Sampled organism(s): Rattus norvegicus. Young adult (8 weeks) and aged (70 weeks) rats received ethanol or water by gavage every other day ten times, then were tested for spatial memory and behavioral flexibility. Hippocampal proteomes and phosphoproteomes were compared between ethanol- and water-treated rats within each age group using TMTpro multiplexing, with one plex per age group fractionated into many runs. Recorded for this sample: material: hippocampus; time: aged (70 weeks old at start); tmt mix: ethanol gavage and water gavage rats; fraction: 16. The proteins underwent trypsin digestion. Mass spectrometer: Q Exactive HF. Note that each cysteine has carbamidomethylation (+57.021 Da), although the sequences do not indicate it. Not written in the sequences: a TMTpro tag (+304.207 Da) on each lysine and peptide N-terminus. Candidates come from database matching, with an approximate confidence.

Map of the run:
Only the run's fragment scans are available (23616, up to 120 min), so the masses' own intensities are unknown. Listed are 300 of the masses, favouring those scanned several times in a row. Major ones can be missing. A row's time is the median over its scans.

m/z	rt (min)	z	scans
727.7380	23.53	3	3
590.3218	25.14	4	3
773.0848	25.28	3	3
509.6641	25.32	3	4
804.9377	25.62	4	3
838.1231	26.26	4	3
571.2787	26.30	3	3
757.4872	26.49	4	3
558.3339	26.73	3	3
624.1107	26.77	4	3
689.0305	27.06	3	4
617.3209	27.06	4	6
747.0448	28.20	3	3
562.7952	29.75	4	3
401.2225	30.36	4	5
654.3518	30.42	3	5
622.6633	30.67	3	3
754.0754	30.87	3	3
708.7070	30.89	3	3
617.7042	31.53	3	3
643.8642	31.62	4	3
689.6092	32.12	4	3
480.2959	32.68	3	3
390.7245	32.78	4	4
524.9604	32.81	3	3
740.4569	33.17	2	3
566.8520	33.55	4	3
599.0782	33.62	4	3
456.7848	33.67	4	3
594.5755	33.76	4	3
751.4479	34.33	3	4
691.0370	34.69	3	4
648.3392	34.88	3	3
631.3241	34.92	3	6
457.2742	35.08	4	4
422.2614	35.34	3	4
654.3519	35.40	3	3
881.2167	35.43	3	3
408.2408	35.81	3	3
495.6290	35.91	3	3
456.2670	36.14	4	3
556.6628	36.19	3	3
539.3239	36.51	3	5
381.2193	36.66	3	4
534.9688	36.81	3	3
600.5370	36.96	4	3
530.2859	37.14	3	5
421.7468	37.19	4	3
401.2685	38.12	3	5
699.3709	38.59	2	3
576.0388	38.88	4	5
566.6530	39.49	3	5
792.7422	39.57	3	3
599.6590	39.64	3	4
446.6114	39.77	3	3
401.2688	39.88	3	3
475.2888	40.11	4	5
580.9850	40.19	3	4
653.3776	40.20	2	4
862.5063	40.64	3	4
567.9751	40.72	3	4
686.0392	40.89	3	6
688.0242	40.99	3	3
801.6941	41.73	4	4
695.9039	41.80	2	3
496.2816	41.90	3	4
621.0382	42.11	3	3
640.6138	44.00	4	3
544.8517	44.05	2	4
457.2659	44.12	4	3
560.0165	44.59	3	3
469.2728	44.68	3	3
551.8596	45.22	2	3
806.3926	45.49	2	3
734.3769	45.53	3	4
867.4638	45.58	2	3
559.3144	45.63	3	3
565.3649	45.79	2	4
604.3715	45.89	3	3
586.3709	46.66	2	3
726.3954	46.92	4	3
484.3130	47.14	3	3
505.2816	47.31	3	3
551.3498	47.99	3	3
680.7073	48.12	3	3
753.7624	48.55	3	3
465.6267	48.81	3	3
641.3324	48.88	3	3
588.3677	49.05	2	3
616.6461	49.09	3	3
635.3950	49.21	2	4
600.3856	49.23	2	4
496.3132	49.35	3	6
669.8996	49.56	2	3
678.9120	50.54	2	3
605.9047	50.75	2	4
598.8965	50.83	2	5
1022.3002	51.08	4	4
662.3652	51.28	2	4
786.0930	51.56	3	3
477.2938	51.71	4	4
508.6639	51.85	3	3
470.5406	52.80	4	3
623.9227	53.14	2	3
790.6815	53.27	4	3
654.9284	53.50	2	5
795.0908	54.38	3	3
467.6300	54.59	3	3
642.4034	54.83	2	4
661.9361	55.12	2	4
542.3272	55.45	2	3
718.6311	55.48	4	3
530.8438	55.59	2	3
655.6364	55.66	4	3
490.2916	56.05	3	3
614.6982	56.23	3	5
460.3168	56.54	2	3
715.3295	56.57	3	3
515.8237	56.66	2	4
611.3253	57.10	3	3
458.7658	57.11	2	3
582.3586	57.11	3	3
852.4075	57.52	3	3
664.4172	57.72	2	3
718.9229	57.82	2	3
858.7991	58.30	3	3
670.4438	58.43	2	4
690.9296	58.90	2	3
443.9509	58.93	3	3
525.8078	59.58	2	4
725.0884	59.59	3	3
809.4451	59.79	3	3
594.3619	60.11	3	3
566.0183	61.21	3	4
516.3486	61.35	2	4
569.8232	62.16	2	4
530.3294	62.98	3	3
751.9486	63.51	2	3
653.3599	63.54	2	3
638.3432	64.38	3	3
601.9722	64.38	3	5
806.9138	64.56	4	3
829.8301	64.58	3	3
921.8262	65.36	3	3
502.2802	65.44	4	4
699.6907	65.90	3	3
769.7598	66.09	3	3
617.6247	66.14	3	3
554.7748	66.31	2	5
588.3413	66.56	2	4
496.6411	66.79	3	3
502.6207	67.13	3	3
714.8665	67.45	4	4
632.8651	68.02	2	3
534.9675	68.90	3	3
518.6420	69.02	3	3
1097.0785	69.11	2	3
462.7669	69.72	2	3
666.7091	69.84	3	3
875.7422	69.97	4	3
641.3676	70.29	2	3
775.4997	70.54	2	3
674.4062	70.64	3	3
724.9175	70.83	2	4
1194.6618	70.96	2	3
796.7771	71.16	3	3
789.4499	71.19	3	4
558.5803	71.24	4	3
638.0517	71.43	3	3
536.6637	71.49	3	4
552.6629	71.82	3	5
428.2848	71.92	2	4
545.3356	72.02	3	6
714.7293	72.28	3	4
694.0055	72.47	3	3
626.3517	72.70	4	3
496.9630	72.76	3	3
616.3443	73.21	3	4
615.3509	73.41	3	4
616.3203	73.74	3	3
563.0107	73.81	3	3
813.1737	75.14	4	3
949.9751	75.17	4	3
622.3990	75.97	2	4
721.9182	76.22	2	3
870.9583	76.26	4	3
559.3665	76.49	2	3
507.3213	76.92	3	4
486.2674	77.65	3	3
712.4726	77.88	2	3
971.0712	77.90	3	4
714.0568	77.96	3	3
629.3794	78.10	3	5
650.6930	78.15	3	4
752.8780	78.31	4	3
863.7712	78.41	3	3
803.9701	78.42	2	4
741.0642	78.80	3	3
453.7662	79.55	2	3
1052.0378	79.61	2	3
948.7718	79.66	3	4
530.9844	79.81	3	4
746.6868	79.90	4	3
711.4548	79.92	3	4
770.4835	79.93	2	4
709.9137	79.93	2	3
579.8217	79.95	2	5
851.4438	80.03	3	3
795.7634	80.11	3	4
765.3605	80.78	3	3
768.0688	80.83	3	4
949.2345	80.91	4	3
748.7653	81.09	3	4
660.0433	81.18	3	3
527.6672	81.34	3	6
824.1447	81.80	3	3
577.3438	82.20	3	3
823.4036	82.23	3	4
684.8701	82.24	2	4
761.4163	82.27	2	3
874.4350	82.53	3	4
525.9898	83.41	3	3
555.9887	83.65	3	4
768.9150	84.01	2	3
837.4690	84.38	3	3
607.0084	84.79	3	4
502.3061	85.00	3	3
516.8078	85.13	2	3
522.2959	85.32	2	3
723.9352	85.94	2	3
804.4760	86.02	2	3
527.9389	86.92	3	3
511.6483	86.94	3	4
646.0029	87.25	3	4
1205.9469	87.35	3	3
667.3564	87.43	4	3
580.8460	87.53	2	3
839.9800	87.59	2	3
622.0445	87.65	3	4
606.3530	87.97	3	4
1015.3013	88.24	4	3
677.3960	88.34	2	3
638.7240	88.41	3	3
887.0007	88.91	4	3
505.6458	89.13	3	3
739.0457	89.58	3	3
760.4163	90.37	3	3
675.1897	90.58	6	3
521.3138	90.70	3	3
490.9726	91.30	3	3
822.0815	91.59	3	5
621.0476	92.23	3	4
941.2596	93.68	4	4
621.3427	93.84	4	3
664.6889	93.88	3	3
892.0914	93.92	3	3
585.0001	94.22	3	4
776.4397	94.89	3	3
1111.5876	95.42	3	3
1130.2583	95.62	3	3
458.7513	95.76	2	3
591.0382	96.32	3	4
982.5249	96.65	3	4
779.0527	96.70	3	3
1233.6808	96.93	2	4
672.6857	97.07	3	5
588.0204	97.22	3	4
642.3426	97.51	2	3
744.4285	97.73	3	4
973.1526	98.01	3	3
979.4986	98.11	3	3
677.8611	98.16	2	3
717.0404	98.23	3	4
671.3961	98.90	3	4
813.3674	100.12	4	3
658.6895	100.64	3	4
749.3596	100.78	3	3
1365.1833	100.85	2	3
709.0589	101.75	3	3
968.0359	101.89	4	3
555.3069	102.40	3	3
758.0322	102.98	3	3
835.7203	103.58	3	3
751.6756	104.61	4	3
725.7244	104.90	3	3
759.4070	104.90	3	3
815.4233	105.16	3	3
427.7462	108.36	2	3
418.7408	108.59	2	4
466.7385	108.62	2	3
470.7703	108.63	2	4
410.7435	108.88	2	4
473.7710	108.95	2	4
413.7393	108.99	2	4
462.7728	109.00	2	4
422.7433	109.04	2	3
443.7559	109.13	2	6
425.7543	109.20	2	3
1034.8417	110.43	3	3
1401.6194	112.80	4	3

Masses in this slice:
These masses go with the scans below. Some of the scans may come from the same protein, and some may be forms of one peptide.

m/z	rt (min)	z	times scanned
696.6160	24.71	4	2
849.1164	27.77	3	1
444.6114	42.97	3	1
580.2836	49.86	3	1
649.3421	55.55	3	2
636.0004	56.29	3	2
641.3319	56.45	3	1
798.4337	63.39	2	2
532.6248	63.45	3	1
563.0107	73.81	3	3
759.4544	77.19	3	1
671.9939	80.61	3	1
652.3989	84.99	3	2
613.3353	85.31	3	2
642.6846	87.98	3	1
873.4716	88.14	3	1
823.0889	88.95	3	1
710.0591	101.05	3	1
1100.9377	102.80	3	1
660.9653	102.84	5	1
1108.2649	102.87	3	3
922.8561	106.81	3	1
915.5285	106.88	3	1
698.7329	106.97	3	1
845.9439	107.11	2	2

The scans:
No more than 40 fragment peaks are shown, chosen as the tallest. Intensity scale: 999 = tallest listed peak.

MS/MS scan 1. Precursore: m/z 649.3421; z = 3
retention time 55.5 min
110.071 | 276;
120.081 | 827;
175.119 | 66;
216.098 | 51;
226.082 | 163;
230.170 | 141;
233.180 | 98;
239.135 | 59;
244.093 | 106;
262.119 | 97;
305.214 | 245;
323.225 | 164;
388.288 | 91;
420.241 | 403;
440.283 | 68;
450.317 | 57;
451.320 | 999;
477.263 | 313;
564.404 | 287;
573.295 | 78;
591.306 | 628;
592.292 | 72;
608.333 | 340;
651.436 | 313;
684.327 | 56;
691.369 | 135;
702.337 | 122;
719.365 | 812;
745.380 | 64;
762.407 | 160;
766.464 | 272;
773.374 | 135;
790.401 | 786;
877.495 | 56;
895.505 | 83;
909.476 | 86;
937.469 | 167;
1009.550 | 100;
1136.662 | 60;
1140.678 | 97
Ions assigned:
451.320: y1
120.081: Imm-F
719.365: b4
790.401: b5
591.306: b3
420.241: b1
477.263: b2
651.436: y3
564.404: y2
766.464: y4
305.214: tag ion
937.469: b6
226.082: int. NE-H2O
762.407: a5
773.374: b5-NH3
691.369: a4
702.337: b4-NH3
244.093: int. NE
1009.550: y6
262.119: int. FN
909.476: a6
895.505: y5
573.295: b3-H2O
877.495: y5-H2O
216.098: int. NE-CO
Potential peptides: {"N(+0.98)GNQAFNEDSLK": "secure"}

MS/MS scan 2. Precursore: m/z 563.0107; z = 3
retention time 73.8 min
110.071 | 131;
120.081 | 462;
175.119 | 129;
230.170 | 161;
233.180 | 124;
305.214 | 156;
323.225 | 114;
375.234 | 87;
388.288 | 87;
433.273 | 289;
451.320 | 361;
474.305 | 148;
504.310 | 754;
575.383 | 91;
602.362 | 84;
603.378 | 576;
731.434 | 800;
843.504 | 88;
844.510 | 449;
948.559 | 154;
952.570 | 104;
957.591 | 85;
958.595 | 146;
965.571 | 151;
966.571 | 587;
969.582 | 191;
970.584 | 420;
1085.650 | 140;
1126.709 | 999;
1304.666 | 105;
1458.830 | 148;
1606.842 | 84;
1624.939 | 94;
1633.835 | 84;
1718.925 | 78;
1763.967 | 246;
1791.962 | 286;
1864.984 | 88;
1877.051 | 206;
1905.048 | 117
Ions assigned:
731.434: b4
504.310: b2
603.378: b3
433.273: b1
305.214: tag ion
474.305: y4
175.119: y1
575.383: a3
843.504: y7
375.234: y3
602.362: y5
Potential peptides: {"QAVQILQQVTVR": "secure"}

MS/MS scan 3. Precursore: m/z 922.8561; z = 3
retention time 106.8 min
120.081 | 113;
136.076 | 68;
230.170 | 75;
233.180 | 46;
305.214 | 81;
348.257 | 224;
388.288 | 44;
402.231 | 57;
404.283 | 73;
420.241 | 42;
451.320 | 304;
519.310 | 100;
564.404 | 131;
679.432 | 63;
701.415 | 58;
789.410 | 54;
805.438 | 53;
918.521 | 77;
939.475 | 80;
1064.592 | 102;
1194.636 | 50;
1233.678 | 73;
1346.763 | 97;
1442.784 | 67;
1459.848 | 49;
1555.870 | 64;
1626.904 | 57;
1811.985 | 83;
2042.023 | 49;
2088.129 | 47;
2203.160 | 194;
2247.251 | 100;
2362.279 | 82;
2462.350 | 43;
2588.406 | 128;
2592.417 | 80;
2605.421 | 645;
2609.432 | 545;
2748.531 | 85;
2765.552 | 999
Ions assigned: -
Potential peptides: unidentified

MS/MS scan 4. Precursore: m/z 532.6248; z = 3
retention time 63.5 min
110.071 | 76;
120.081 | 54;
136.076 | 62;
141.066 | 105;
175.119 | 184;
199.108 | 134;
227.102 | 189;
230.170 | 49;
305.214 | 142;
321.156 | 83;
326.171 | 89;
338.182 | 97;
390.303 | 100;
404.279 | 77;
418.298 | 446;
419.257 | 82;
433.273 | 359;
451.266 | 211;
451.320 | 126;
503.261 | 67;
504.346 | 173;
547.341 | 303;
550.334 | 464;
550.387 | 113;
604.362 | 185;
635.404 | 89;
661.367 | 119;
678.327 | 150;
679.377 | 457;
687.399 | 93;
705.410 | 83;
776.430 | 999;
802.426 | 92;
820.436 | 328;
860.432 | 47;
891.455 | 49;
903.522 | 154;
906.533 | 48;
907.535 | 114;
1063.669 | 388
Ions assigned:
776.430: y6
550.334: y4
679.377: y5
418.298: b1
820.436: b5
547.341: b2
451.266: y3
227.102: int. PE
604.362: b3
175.119: y1
305.214: tag ion
199.108: int. PE-CO
661.367: y5-H2O
390.303: a1
338.182: y2
687.399: b4-H2O
802.426: b5-H2O
326.171: int. PEV
705.410: b4
321.156: y2-NH3
136.076: Imm-Y
891.455: y7
Potential peptides: {"LEGTDPEVLYR": "secure"}

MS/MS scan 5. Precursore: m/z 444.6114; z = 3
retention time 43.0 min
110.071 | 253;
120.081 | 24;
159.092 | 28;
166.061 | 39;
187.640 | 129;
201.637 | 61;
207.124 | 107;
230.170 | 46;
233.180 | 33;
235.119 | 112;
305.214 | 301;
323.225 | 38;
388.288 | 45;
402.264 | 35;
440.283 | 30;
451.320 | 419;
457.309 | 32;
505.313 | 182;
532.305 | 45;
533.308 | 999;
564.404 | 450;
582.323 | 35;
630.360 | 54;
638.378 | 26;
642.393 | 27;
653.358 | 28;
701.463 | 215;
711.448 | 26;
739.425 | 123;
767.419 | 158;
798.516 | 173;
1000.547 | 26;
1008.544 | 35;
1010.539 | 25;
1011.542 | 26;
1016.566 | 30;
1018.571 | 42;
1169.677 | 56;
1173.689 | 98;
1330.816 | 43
Ions assigned: -
Potential peptides: not identified

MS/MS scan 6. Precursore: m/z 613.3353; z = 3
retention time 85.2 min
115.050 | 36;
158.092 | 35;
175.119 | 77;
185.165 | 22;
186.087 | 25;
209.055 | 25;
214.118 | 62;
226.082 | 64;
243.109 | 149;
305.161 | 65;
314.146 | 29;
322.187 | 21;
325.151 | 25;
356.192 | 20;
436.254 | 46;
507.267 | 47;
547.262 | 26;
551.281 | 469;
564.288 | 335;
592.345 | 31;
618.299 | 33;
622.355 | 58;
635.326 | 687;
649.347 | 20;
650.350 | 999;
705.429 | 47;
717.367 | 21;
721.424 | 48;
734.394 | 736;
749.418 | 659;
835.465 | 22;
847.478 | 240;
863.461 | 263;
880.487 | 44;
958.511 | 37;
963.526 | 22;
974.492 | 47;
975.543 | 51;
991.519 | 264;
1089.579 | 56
Ions assigned:
650.350: b3
734.394: y7
635.326: y6
749.418: b4
551.281: b2
564.288: y5
991.519: b6
863.461: b5
847.478: y8
243.109: int. NQ
175.119: y1
305.161: y2-NH3
214.118: int. VN
622.355: a3
1089.579: y10
975.543: y9
721.424: a4
507.267: y4
974.492: b6-NH3
436.254: b1
958.511: y9-NH3
115.050: int. GG
158.092: y1-NH3
618.299: y6-NH3
314.146: int. AGGQ
547.262: y5-NH3
186.087: int. GQ
963.526: a6
835.465: a5
717.367: y7-NH3
322.187: y2
356.192: int. NQL
Potential peptides: {"MDVVNQLVAGGQFR": "secure"}

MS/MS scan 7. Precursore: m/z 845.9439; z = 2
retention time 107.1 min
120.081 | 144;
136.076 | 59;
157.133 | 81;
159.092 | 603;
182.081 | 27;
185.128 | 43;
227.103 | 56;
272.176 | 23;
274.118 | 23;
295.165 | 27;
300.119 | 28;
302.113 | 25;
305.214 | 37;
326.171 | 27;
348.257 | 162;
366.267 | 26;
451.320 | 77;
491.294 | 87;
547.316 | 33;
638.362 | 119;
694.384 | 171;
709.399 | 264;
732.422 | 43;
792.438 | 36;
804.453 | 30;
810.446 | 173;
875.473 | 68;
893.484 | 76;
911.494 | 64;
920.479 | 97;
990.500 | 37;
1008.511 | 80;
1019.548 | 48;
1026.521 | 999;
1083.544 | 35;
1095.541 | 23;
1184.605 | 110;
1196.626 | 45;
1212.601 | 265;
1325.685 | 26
Ions assigned:
1026.521: b6
159.092: Imm-W
1212.601: b7
709.399: b3
810.446: b4
120.081: Imm-F
638.362: b2
1184.605: a7
491.294: b1
157.133: int. IA-CO
1008.511: b6-H2O
893.484: b5-H2O
911.494: b5
136.076: Imm-Y
185.128: int. IA
305.214: tag ion
792.438: b4-H2O
182.081: y1
295.165: y2
1325.685: b8
302.113: int. DW
274.118: int. DW-CO
Potential peptides: {"WFATTDWIAIY": "secure"}

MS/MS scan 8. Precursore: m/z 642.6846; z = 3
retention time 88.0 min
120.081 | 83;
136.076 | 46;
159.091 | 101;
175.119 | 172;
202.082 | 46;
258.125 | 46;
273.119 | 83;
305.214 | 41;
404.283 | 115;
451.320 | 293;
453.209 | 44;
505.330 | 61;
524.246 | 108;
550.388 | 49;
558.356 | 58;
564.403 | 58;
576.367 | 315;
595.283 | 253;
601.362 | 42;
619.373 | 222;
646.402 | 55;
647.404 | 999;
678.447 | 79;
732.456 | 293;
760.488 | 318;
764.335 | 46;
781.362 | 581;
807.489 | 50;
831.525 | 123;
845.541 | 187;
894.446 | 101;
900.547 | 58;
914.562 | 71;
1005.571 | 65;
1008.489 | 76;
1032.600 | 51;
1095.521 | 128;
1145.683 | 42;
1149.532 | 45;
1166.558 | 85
Ions assigned:
647.404: b4
781.362: y6
760.488: b5
576.367: b3
595.283: y5
175.119: y1
1095.521: y9
831.525: b6
404.283: b1
524.246: y4
159.091: Imm-W
894.446: y7
1166.558: y10
273.119: y2-NH3
1008.489: y8
505.330: b2
558.356: b3-H2O
900.547: b7-H2O
1032.600: b8
202.082: int. SN
136.076: Imm-Y
258.125: int. WA
764.335: y6-NH3
1149.532: y10-NH3
453.209: y3
1145.683: b9
305.214: tag ion
Potential peptides: {"VTAAIASNIWAAYDR": "secure"}
Probable co-eluting peptide: VSQLLCLENIK/3 at m/z 642.38, with y1 451.320, y2 564.403, b3 619.373, y3 678.447, b4 732.456, y4 807.489, b5 845.541, b6 1005.571

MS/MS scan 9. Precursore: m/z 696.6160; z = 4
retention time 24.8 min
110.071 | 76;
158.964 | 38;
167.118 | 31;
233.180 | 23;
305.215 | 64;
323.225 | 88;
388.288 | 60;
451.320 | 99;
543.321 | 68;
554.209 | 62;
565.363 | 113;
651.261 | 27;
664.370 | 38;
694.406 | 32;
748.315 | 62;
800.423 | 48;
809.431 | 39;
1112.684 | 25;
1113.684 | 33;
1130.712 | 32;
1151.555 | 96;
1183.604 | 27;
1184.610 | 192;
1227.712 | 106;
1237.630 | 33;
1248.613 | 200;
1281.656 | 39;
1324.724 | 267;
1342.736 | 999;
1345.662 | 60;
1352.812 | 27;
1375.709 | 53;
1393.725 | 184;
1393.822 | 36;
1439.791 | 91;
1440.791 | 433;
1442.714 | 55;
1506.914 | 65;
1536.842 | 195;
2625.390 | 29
Ions assigned:
1342.736: b6
1324.724: b6-H2O
1536.842: b8
565.363: y2
1227.712: b5
451.320: y1
1439.791: b7
110.071: Imm-H
543.321: b2
305.215: tag ion
554.209: int. PPEDD
800.423: int. HKDD
809.431: y4
1113.684: b4 iso1
694.406: y3
651.261: int. PPPEDD
1112.684: b4
Potential peptides: {"THHKDDPPPPEDDENK": "secure"}

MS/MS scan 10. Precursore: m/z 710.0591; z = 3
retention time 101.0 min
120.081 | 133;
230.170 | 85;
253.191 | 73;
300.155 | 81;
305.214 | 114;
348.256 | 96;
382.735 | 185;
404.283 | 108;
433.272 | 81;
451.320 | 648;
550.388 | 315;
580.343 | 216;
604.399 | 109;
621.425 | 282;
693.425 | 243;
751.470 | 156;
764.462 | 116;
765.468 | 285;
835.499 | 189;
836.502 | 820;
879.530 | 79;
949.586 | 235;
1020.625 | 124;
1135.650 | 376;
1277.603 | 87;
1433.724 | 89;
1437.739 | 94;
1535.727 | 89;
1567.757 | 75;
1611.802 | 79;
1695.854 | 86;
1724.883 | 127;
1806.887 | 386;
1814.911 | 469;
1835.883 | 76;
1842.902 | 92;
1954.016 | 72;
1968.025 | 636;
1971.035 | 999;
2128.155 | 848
Ions assigned:
2128.155: precursor
451.320: y1
120.081: Imm-F
1724.883: y12
305.214: tag ion
604.399: b3
404.283: b1
1437.739: y9
1433.724: b10
1611.802: y11
Potential peptides: {"VLSSPAEFFELMK + a sodium ion in place of a proton (+21.982 Da) (site open)": "probable"}

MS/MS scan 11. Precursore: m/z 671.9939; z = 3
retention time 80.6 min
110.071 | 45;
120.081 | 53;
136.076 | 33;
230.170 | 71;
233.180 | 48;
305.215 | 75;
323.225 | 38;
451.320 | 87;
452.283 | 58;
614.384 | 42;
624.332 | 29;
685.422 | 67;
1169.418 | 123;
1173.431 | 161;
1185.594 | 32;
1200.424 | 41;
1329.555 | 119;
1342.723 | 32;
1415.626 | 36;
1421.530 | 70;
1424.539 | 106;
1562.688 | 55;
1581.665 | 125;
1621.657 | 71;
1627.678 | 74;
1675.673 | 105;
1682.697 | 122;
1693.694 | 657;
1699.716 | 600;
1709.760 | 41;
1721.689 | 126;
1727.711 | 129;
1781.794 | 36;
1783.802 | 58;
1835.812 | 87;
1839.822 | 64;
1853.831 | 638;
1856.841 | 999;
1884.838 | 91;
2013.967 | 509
Ions assigned:
2013.967: precursor
1329.555: b8
451.320: y1
305.215: tag ion
685.422: y3
452.283: b1
1562.688: y10
120.081: Imm-F
1415.626: y9
Potential peptides: {"FFSCMQSDFSK, carrying a sodium ion in place of a proton (+21.982 Da) at an undetermined site": "outside chance"}

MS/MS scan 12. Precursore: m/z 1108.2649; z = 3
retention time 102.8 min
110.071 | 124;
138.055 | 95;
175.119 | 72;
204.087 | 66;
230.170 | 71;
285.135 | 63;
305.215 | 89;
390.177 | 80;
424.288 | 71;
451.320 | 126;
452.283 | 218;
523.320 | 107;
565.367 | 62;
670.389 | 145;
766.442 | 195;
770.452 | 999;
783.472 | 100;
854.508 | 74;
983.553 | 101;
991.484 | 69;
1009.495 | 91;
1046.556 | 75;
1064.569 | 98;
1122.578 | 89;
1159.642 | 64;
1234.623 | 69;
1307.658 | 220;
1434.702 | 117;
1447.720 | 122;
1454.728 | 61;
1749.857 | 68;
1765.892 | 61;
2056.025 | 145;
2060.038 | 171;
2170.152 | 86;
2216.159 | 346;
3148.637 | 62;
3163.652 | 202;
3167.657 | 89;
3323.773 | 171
Ions assigned:
452.283: b1
766.442: b4
451.320: y1
1064.569: b7
305.215: tag ion
1046.556: b7-H2O
424.288: a1
1749.857: y14
1159.642: b8-H2O
565.367: b2
Potential peptides: {"FISNPNSIILAVTAANTDMATSEALK with a sodium ion in place of a proton (+21.982 Da) (unlocalised)": "uncertain"}

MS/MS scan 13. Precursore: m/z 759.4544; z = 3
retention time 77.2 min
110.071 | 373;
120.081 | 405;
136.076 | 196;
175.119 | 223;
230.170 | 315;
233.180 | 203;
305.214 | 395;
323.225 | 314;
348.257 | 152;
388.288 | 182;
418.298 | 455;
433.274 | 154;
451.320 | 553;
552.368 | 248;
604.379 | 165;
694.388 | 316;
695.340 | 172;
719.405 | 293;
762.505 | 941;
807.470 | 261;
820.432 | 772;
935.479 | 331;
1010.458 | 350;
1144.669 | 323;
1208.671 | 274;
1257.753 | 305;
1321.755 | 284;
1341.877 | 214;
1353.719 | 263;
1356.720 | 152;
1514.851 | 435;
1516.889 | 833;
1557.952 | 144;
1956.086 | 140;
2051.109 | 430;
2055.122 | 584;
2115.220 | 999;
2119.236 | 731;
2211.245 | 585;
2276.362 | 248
Ions assigned:
762.505: y4
451.320: y1
418.298: b1
1514.851: b7
120.081: Imm-F
305.214: tag ion
935.479: b5
719.405: b3
552.368: y2
2276.362: precursor
1341.877: y6
604.379: b2
1557.952: y8
Potential peptides: {"LWDTDFKPITK": "secure"}

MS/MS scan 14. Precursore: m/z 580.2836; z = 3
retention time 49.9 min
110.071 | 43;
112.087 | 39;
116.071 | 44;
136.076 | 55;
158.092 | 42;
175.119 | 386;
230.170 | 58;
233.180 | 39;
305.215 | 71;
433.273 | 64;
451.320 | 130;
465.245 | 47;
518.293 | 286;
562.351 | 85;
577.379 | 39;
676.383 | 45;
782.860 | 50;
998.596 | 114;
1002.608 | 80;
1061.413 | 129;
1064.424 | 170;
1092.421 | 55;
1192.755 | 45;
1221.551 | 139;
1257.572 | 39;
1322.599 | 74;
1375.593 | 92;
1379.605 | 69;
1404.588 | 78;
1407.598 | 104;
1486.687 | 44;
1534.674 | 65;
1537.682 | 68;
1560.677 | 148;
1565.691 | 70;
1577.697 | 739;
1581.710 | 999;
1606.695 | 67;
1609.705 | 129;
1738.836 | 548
Ions assigned:
1738.836: precursor
175.119: y1
518.293: y4
1221.551: b7
1322.599: b8
305.215: tag ion
136.076: Imm-Y
465.245: b1
158.092: y1-NH3
1257.572: y10-NH3
112.087: Imm-R-NH3
Potential peptides: {"CYTQNIDTLER with a sodium ion in place of a proton (+21.982 Da) (unlocalised)": "uncertain"}

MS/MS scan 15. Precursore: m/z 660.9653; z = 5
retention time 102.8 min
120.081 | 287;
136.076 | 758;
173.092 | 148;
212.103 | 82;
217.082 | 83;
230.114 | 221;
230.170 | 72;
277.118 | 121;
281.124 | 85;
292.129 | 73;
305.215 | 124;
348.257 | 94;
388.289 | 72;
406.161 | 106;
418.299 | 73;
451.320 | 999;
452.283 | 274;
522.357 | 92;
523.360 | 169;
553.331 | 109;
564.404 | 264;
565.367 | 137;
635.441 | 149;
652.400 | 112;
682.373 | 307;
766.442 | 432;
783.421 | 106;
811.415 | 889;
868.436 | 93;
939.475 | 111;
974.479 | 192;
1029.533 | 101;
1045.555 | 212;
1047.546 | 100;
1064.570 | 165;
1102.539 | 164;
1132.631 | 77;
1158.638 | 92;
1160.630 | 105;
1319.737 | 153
Ions assigned:
451.320: y1
766.442: b4
120.081: Imm-F
452.283: b1
564.404: y2
1064.570: b7
635.441: y3
565.367: b2
305.215: tag ion
652.400: b3
1160.630: b8-NH3
1047.546: b7-NH3
Potential peptides: {"FISNPNSIILAVTAANTDMATSEALK": "probable"}

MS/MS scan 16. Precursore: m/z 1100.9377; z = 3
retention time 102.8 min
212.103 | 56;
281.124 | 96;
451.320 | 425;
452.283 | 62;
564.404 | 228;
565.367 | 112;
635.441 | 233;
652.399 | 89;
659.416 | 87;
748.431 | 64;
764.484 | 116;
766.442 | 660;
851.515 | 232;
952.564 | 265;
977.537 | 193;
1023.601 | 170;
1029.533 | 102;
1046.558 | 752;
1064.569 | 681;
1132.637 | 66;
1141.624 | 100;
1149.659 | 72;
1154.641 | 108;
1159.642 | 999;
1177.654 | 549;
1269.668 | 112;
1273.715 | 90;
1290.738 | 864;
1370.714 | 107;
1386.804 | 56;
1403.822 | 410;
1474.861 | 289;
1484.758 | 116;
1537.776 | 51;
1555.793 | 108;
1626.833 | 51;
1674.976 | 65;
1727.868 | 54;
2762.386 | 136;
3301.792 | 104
Same neutral mass as scan 15, at another charge and at about the same time. The peaks in common include scan 15's b1, b2, b3, b4, b7, y1, y2 and y3.
Ions assigned:
1159.642: b8-H2O
1290.738: b9
1046.558: b7-H2O
1064.569: b7
766.442: b4
1177.654: b8
451.320: y1
1403.822: b10
1474.861: b11
952.564: y6
635.441: y3
851.515: y5
564.404: y2
977.537: b6
1023.601: y7
1484.758: y11
764.484: y4
565.367: b2
1269.668: y9
1555.793: y12
1154.641: y8
1370.714: y10
1273.715: b9-NH3
652.399: b3
1149.659: a8
1674.976: b13
748.431: b4-H2O
452.283: b1
212.103: int. NP
1386.804: b10-NH3
1727.868: y14
1537.776: y12-H2O
1626.833: y13
Potential peptides: {"FISNPNSIILAVTAANTDMATSEALK": "secure"}

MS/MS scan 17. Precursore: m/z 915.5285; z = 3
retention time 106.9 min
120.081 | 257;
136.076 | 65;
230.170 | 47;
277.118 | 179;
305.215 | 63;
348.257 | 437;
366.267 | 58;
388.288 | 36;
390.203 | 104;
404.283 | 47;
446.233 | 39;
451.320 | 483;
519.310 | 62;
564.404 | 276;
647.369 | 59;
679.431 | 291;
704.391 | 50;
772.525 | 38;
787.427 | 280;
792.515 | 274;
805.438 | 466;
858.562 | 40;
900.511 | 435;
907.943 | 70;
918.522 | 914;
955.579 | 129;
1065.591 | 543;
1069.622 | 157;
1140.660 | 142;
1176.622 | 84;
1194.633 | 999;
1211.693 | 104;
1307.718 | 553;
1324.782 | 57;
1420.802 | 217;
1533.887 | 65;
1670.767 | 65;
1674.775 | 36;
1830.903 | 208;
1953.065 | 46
Ions assigned:
1194.633: b8
918.522: b6
1307.718: b9
1065.591: b7
451.320: y1
805.438: b5
900.511: b6-H2O
679.431: y3
787.427: b5-H2O
564.404: y2
792.515: y4
120.081: Imm-F
1420.802: b10
277.118: int. FE
1069.622: y6
1140.660: y7
955.579: y5
1211.693: y8
390.203: int. LFE
1176.622: b8-H2O
1533.887: b11
136.076: Imm-Y
305.215: tag ion
519.310: b2
647.369: b3
1324.782: y9
704.391: b4
404.283: b1
1953.065: b15
Potential peptides: {"VDQGTLFELILAANYLDIK": "secure"}

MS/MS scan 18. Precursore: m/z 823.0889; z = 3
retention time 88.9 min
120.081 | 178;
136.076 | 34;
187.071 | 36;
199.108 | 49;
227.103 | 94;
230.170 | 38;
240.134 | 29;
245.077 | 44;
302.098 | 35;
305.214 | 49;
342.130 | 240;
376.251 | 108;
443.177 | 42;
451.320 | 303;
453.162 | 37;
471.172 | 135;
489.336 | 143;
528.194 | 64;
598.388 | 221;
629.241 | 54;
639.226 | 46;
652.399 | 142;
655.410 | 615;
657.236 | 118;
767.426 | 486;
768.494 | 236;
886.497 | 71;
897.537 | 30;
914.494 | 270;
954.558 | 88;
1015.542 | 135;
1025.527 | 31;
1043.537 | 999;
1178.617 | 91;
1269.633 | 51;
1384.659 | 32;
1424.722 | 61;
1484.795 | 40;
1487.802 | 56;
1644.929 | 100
Ions assigned:
1043.537: b6
655.410: y3
767.426: b4
451.320: y1
914.494: b5
342.130: int. PEN(+0.98)
768.494: y4
598.388: y2
120.081: Imm-F
489.336: b2
652.399: b3
1015.542: a6
471.172: int. EPEN(+0.98)
657.236: int. PEN(+0.98)EGE
376.251: b1
227.103: int. EP
954.558: y6
886.497: a5
528.194: int. PEN(+0.98)EG
1424.722: y10
1269.633: b8
305.214: tag ion
199.108: int. EP-CO
245.077: int. EN(+0.98)
187.071: int. EG
302.098: int. N(+0.98)EG
136.076: Imm-Y
1384.659: b9
1025.527: b6-H2O
897.537: y5
Potential peptides: {"ALYDFEPEN(+0.98)EGELGFK": "secure"}

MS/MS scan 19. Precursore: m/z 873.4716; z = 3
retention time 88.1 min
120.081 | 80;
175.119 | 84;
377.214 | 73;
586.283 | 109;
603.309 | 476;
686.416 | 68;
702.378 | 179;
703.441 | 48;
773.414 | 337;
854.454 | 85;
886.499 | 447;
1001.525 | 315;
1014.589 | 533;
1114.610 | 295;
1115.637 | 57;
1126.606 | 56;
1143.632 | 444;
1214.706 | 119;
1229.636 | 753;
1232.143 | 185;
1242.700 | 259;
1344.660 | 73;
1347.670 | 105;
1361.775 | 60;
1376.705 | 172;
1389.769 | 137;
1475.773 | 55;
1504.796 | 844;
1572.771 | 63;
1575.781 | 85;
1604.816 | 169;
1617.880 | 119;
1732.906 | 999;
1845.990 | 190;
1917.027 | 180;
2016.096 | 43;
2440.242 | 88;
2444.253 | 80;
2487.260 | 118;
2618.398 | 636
Ions assigned:
1732.906: b12
1504.796: b10
1229.636: y11
2618.398: precursor
1014.589: b6
603.309: y5
886.499: y8
1143.632: b7
773.414: y7
1001.525: y9
1114.610: y10
1242.700: b8
1845.990: b13
1917.027: b14
702.378: y6
1376.705: y12
1604.816: y14
1389.769: b9
1617.880: b11
1214.706: a8
586.283: y5-NH3
175.119: y1
120.081: Imm-F
377.214: y3
686.416: b3-NH3
1361.775: a9
1115.637: a7
1126.606: b7-NH3
1475.773: y13
703.441: b3
2016.096: b15
Potential peptides: {"LREPVDEVFDLDLAVPETTR": "secure"}

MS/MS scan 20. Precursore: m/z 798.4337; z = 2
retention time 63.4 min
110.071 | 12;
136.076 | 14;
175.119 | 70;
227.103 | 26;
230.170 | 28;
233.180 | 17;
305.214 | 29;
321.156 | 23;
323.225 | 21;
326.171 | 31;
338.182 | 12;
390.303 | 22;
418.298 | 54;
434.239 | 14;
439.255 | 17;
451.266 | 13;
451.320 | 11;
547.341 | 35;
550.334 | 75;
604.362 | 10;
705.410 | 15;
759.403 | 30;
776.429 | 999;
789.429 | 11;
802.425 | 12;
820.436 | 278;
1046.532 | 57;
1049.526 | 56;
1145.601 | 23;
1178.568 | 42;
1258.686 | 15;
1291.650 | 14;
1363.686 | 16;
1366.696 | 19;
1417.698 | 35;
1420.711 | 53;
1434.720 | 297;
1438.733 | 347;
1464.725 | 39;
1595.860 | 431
Same neutral mass as scan 4, at another charge and at about the same time. The peaks in common include that scan's b3, b4, b5, y1, y2, y3, y4 and y6.
Ions assigned:
776.429: y6
1595.860: precursor
820.436: b5
550.334: y4
175.119: y1
1046.532: b7
1049.526: y9
418.298: b1
1178.568: y10
547.341: b2
326.171: int. PEV
759.403: y6-NH3
305.214: tag ion
227.103: int. PE
321.156: y2-NH3
1145.601: b8
390.303: a1
439.255: int. PEVL
705.410: b4
1258.686: b9
136.076: Imm-Y
434.239: y3-NH3
451.266: y3
338.182: y2
802.425: b5-H2O
789.429: precursor-H2O++
604.362: b3
Potential peptides: {"LEGTDPEVLYR": "secure"}

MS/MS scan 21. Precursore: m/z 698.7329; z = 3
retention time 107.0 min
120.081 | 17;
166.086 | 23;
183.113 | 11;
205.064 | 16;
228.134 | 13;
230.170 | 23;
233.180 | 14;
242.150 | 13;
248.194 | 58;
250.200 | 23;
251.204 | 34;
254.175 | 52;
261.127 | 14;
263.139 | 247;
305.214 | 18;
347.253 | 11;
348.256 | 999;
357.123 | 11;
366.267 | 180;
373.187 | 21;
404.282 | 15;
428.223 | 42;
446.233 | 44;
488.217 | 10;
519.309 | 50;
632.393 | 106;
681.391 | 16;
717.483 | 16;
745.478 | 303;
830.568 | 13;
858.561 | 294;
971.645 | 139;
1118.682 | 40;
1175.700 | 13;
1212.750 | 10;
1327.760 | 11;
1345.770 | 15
Ions assigned:
745.478: b4
858.561: b5
263.139: y2
971.645: b6
632.393: b3
519.309: b2
1118.682: b7
166.086: y1
373.187: y3-H2O
305.214: tag ion
120.081: Imm-F
205.064: int. M(+15.99)G
717.483: a4
404.282: b1
1345.770: b10-H2O
261.127: int. IM(+15.99)
1175.700: b8
242.150: int. LQ
830.568: a5
228.134: int. QV
1212.750: b9-CH4SO
Potential peptides: {"VDLLIIM(+15.99)GTSLQVQPF": "secure"}

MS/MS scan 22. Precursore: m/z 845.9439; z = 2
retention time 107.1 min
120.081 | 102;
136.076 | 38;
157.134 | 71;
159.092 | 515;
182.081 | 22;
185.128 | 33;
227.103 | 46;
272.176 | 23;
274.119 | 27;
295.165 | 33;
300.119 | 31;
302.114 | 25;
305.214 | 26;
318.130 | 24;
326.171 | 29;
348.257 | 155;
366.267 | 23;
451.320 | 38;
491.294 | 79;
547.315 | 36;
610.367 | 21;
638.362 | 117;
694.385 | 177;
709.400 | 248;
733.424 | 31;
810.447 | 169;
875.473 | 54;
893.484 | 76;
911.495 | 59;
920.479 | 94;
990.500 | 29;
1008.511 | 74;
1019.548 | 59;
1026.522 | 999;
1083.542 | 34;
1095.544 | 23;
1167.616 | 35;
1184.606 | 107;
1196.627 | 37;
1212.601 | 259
The same precursor as scan 7 and at about the same time. Shared peaks include scan 7's b2, b3, b4, b5, b6, b7, y1 and y2.
Ions assigned:
1026.522: b6
159.092: Imm-W
1212.601: b7
709.400: b3
810.447: b4
638.362: b2
1184.606: a7
120.081: Imm-F
491.294: b1
893.484: b5-H2O
1008.511: b6-H2O
157.134: int. IA-CO
911.495: b5
136.076: Imm-Y
295.165: y2
185.128: int. IA
300.119: int. TTD-H2O
274.119: int. DW-CO
305.214: tag ion
302.114: int. DW
318.130: int. TTD
182.081: y1
610.367: a2
Potential peptides: {"WFATTDWIAIY": "secure"}

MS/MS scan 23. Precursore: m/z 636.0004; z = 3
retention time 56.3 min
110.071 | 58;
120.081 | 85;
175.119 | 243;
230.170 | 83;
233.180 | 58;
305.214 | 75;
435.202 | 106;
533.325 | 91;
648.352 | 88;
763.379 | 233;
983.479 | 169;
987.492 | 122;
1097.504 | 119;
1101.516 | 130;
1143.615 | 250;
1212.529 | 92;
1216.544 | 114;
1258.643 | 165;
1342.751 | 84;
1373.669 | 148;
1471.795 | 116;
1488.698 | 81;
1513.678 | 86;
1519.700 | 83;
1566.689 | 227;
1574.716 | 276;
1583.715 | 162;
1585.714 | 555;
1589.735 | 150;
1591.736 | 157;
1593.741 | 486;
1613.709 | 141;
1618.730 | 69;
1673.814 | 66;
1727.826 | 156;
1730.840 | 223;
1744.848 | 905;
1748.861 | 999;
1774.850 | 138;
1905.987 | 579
Ions assigned:
1905.987: precursor
1143.615: y6
175.119: y1
763.379: b4
1258.643: y7
1373.669: y8
1471.795: b7
435.202: y3
533.325: b2
648.352: b3
120.081: Imm-F
1342.751: b6
1488.698: y9
305.214: tag ion
Potential peptides: {"LDDDFKEMER": "secure"}

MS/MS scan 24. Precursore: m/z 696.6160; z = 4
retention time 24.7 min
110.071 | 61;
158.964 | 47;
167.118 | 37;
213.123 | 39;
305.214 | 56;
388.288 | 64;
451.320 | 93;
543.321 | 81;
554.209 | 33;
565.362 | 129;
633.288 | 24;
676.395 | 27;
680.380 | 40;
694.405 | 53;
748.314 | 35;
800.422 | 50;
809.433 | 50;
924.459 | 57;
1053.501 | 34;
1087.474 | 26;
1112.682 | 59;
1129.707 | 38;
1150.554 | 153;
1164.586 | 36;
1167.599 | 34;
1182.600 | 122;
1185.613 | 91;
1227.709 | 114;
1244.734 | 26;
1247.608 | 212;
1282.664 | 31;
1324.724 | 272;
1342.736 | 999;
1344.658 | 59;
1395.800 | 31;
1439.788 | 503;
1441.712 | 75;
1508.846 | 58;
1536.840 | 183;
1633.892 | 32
Same precursor as scan 9 and at about the same time. The peaks in common include scan 9's b5, b6, b7, b8, y1, y2, y3 and y4.
Ions assigned:
1342.736: b6
1439.788: b7
1324.724: b6-H2O
1247.608: y8
1536.840: b8
1150.554: y7
565.362: y2
1227.709: b5
451.320: y1
543.321: b2
1441.712: y10
110.071: Imm-H
1112.682: b4
1344.658: y9
1508.846: a8
924.459: y5
305.214: tag ion
694.405: y3
809.433: y4
800.422: int. HKDD
680.380: b3
1053.501: y6
554.209: int. PPEDD
1633.892: b9
676.395: y3-H2O
633.288: int. PPPPED
Potential peptides: {"THHKDDPPPPEDDENK": "secure"}

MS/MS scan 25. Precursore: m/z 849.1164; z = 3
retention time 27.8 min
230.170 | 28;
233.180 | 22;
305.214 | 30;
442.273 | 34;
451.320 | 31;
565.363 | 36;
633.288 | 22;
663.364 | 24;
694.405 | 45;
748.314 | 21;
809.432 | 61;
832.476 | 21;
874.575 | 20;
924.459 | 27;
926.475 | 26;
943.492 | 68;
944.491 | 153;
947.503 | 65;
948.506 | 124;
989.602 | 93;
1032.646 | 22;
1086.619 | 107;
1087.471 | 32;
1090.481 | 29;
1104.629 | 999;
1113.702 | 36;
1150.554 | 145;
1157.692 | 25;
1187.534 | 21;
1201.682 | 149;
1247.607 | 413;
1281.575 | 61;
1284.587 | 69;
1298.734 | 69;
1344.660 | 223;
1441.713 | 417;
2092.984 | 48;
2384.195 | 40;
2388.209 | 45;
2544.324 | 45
Relative to scan 9, the neutral mass is about 238.11 Da lighter. Recurring here: scan 9's y1, y2, y3 and y4. Shifted by that mass: that scan's b4 to 874.575 (b2 here), b5 to 989.602 (b3 here), b6 to 1104.629 (b4 here), b7 to 1201.682 (b5 here), b8 to 1298.734 (b6 here).
Ions assigned:
1104.629: b4
1441.713: y10
1247.607: y8
1344.660: y9
1201.682: b5
1150.554: y7
1086.619: b4-H2O
989.602: b3
1298.734: b6
809.432: y4
694.405: y3
565.363: y2
442.273: b1
451.320: y1
305.214: tag ion
924.459: y5
926.475: b11++
663.364: int. KDD
633.288: int. PPPPED
874.575: b2
Potential peptides: {"HKDDPPPPEDDENK": "secure"}

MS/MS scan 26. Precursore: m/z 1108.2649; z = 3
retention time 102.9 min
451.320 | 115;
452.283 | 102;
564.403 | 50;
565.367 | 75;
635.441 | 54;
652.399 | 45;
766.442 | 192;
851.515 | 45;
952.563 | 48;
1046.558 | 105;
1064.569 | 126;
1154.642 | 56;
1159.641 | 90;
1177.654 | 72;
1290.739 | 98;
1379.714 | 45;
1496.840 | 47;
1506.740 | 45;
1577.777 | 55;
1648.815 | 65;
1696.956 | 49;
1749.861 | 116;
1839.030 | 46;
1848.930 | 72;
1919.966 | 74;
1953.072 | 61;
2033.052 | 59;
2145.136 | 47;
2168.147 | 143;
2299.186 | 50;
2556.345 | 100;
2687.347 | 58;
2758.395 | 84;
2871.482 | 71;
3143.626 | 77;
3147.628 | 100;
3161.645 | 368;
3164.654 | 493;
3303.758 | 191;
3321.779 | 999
Against scan 16, the neutral mass is about 21.98 Da heavier. The peaks in common include that scan's b8, b9, y1, y2, y3, y5, y6 and y8. Shifted by that mass: that scan's y11 to 1506.740, y12 to 1577.777, y13 to 1648.815, y14 to 1749.861.
Ions assigned:
766.442: b4
1064.569: b7
1749.861: y14
451.320: y1
1046.558: b7-H2O
452.283: b1
1290.739: b9
1159.641: b8-H2O
565.367: b2
1919.966: y16
1848.930: y15
1177.654: b8
2871.482: y25
1648.815: y13
2033.052: y17
1154.642: y8
1577.777: y12
635.441: y3
564.403: y2
952.563: y6
851.515: y5
652.399: b3
1379.714: y24++
1506.740: y11
Potential peptides: {"FISNPNSIILAVTAANTDMATSEALK and a sodium ion in place of a proton (+21.982 Da), position not fixed by the fragments": "probable"}

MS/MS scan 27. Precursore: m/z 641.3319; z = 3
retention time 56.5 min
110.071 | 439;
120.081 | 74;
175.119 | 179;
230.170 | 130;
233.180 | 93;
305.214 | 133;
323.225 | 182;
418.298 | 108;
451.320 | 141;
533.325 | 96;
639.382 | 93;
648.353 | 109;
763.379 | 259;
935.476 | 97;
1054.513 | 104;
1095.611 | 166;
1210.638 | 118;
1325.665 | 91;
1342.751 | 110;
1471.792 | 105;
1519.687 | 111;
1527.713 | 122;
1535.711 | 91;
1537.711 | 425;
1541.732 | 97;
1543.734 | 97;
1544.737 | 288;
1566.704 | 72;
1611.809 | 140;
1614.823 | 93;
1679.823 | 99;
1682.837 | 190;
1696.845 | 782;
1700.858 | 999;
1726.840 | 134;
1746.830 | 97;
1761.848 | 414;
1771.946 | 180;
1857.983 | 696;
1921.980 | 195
Against scan 23, the neutral mass is about 15.99 Da heavier. Recurring here: that scan's b2, b3, b4, b6, b7 and y1.
Ions assigned:
763.379: b4
1921.980: precursor
175.119: y1
1095.611: y6-CH4SO
305.214: tag ion
1210.638: y7-CH4SO
1342.751: b6
648.353: b3
418.298: b1
1471.792: b7
533.325: b2
1325.665: y8-CH4SO
120.081: Imm-F
Potential peptides: {"LDDDFKEM(+15.99)ER": "probable", "LDDDFREM(+15.99)EK": "outside chance"}

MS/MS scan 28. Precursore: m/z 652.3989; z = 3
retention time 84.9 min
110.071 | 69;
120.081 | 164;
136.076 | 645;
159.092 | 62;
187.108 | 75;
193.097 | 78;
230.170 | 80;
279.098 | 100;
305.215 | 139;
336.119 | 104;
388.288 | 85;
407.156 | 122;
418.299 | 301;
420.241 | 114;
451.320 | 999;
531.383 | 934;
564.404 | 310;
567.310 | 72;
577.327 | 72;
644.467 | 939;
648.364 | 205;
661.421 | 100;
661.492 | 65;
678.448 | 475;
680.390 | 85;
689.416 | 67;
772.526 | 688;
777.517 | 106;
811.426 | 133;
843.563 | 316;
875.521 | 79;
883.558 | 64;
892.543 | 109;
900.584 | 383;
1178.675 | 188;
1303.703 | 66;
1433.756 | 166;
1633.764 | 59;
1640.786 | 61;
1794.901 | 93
Ions assigned:
451.320: y1
644.467: b3
531.383: b2
772.526: b4
136.076: Imm-Y
678.448: y3
900.584: b6
843.563: b5
564.404: y2
418.299: b1
1178.675: b8
305.215: tag ion
407.156: int. AGYD
892.543: y5
777.517: y4
336.119: int. GYD
279.098: int. YD
661.421: y3-NH3
875.521: y5-NH3
883.558: b6-NH3
Potential peptides: {"LLIQAGYDVNIK": "secure"}

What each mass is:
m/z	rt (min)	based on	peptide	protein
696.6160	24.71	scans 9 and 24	THHKDDPPPPEDDENK	Skp1
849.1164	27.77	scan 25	HKDDPPPPEDDENK	Skp1
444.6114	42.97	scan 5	unknown	-
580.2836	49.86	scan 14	CYTQNIDTLER and a sodium ion in place of a proton (+21.982 Da), position not fixed by the fragments (only a guess)	Sirt2, if the peptide is right
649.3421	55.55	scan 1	N(+0.98)GNQAFNEDSLK	Lamtor2
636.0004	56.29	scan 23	LDDDFKEMER	Sh3gl2
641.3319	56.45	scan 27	LDDDFKEM(+15.99)ER	Sh3gl2
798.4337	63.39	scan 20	LEGTDPEVLYR	Hectd3
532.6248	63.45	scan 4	LEGTDPEVLYR	Hectd3
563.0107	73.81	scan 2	QAVQILQQVTVR	Sh3gl2
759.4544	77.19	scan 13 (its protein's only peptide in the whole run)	LWDTDFKPITK	Eml6 (rests on one peptide)
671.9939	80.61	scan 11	FFSCMQSDFSK and a sodium ion in place of a proton (+21.982 Da), position not fixed by the fragments (only a guess)	Sirt2, if the peptide is right
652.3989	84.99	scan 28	LLIQAGYDVNIK	Ppp1r12a
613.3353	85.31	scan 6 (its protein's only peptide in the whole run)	MDVVNQLVAGGQFR	Syp (rests on one peptide)
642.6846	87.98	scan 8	VTAAIASNIWAAYDR	Lamtor2
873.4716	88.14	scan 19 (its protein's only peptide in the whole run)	LREPVDEVFDLDLAVPETTR	Samd14 (rests on one peptide)
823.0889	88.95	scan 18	ALYDFEPEN(+0.98)EGELGFK	Sh3gl2
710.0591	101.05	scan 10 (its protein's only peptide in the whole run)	VLSSPAEFFELMK, carrying a sodium ion in place of a proton (+21.982 Da) at an undetermined site	Pgs1 (rests on one peptide)
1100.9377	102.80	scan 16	FISNPNSIILAVTAANTDMATSEALK	Dnm1l
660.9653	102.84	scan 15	FISNPNSIILAVTAANTDMATSEALK	Dnm1l
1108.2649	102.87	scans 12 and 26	FISNPNSIILAVTAANTDMATSEALK with a sodium ion in place of a proton (+21.982 Da) (unlocalised)	Dnm1l
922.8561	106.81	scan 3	unknown	-
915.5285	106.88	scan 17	VDQGTLFELILAANYLDIK	Skp1
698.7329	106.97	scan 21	VDLLIIM(+15.99)GTSLQVQPF	Sirt2
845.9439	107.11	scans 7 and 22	WFATTDWIAIY	Prkacb (or a close relative)

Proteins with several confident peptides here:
- Scans 1 and 8: 2 peptides of Late endosomal/lysosomal adaptor, MAPK and MTOR activator 2 (Lamtor2, A0A1B0GWT7). These scans cover residues 146-172 of its 253 residues.
- Scans 2, 18, 23 and 27: 3 peptides of Endophilin-A1 (Sh3gl2, O35179). These scans cover residues 29-38, 228-239 and 297-312 of its 352 residues.
- Scans 9, 17, 24 and 25: 3 peptides of S-phase kinase-associated protein 1 (Skp1, Q6PEC4). These scans cover residues 63-78 and 95-113 of its 163 residues.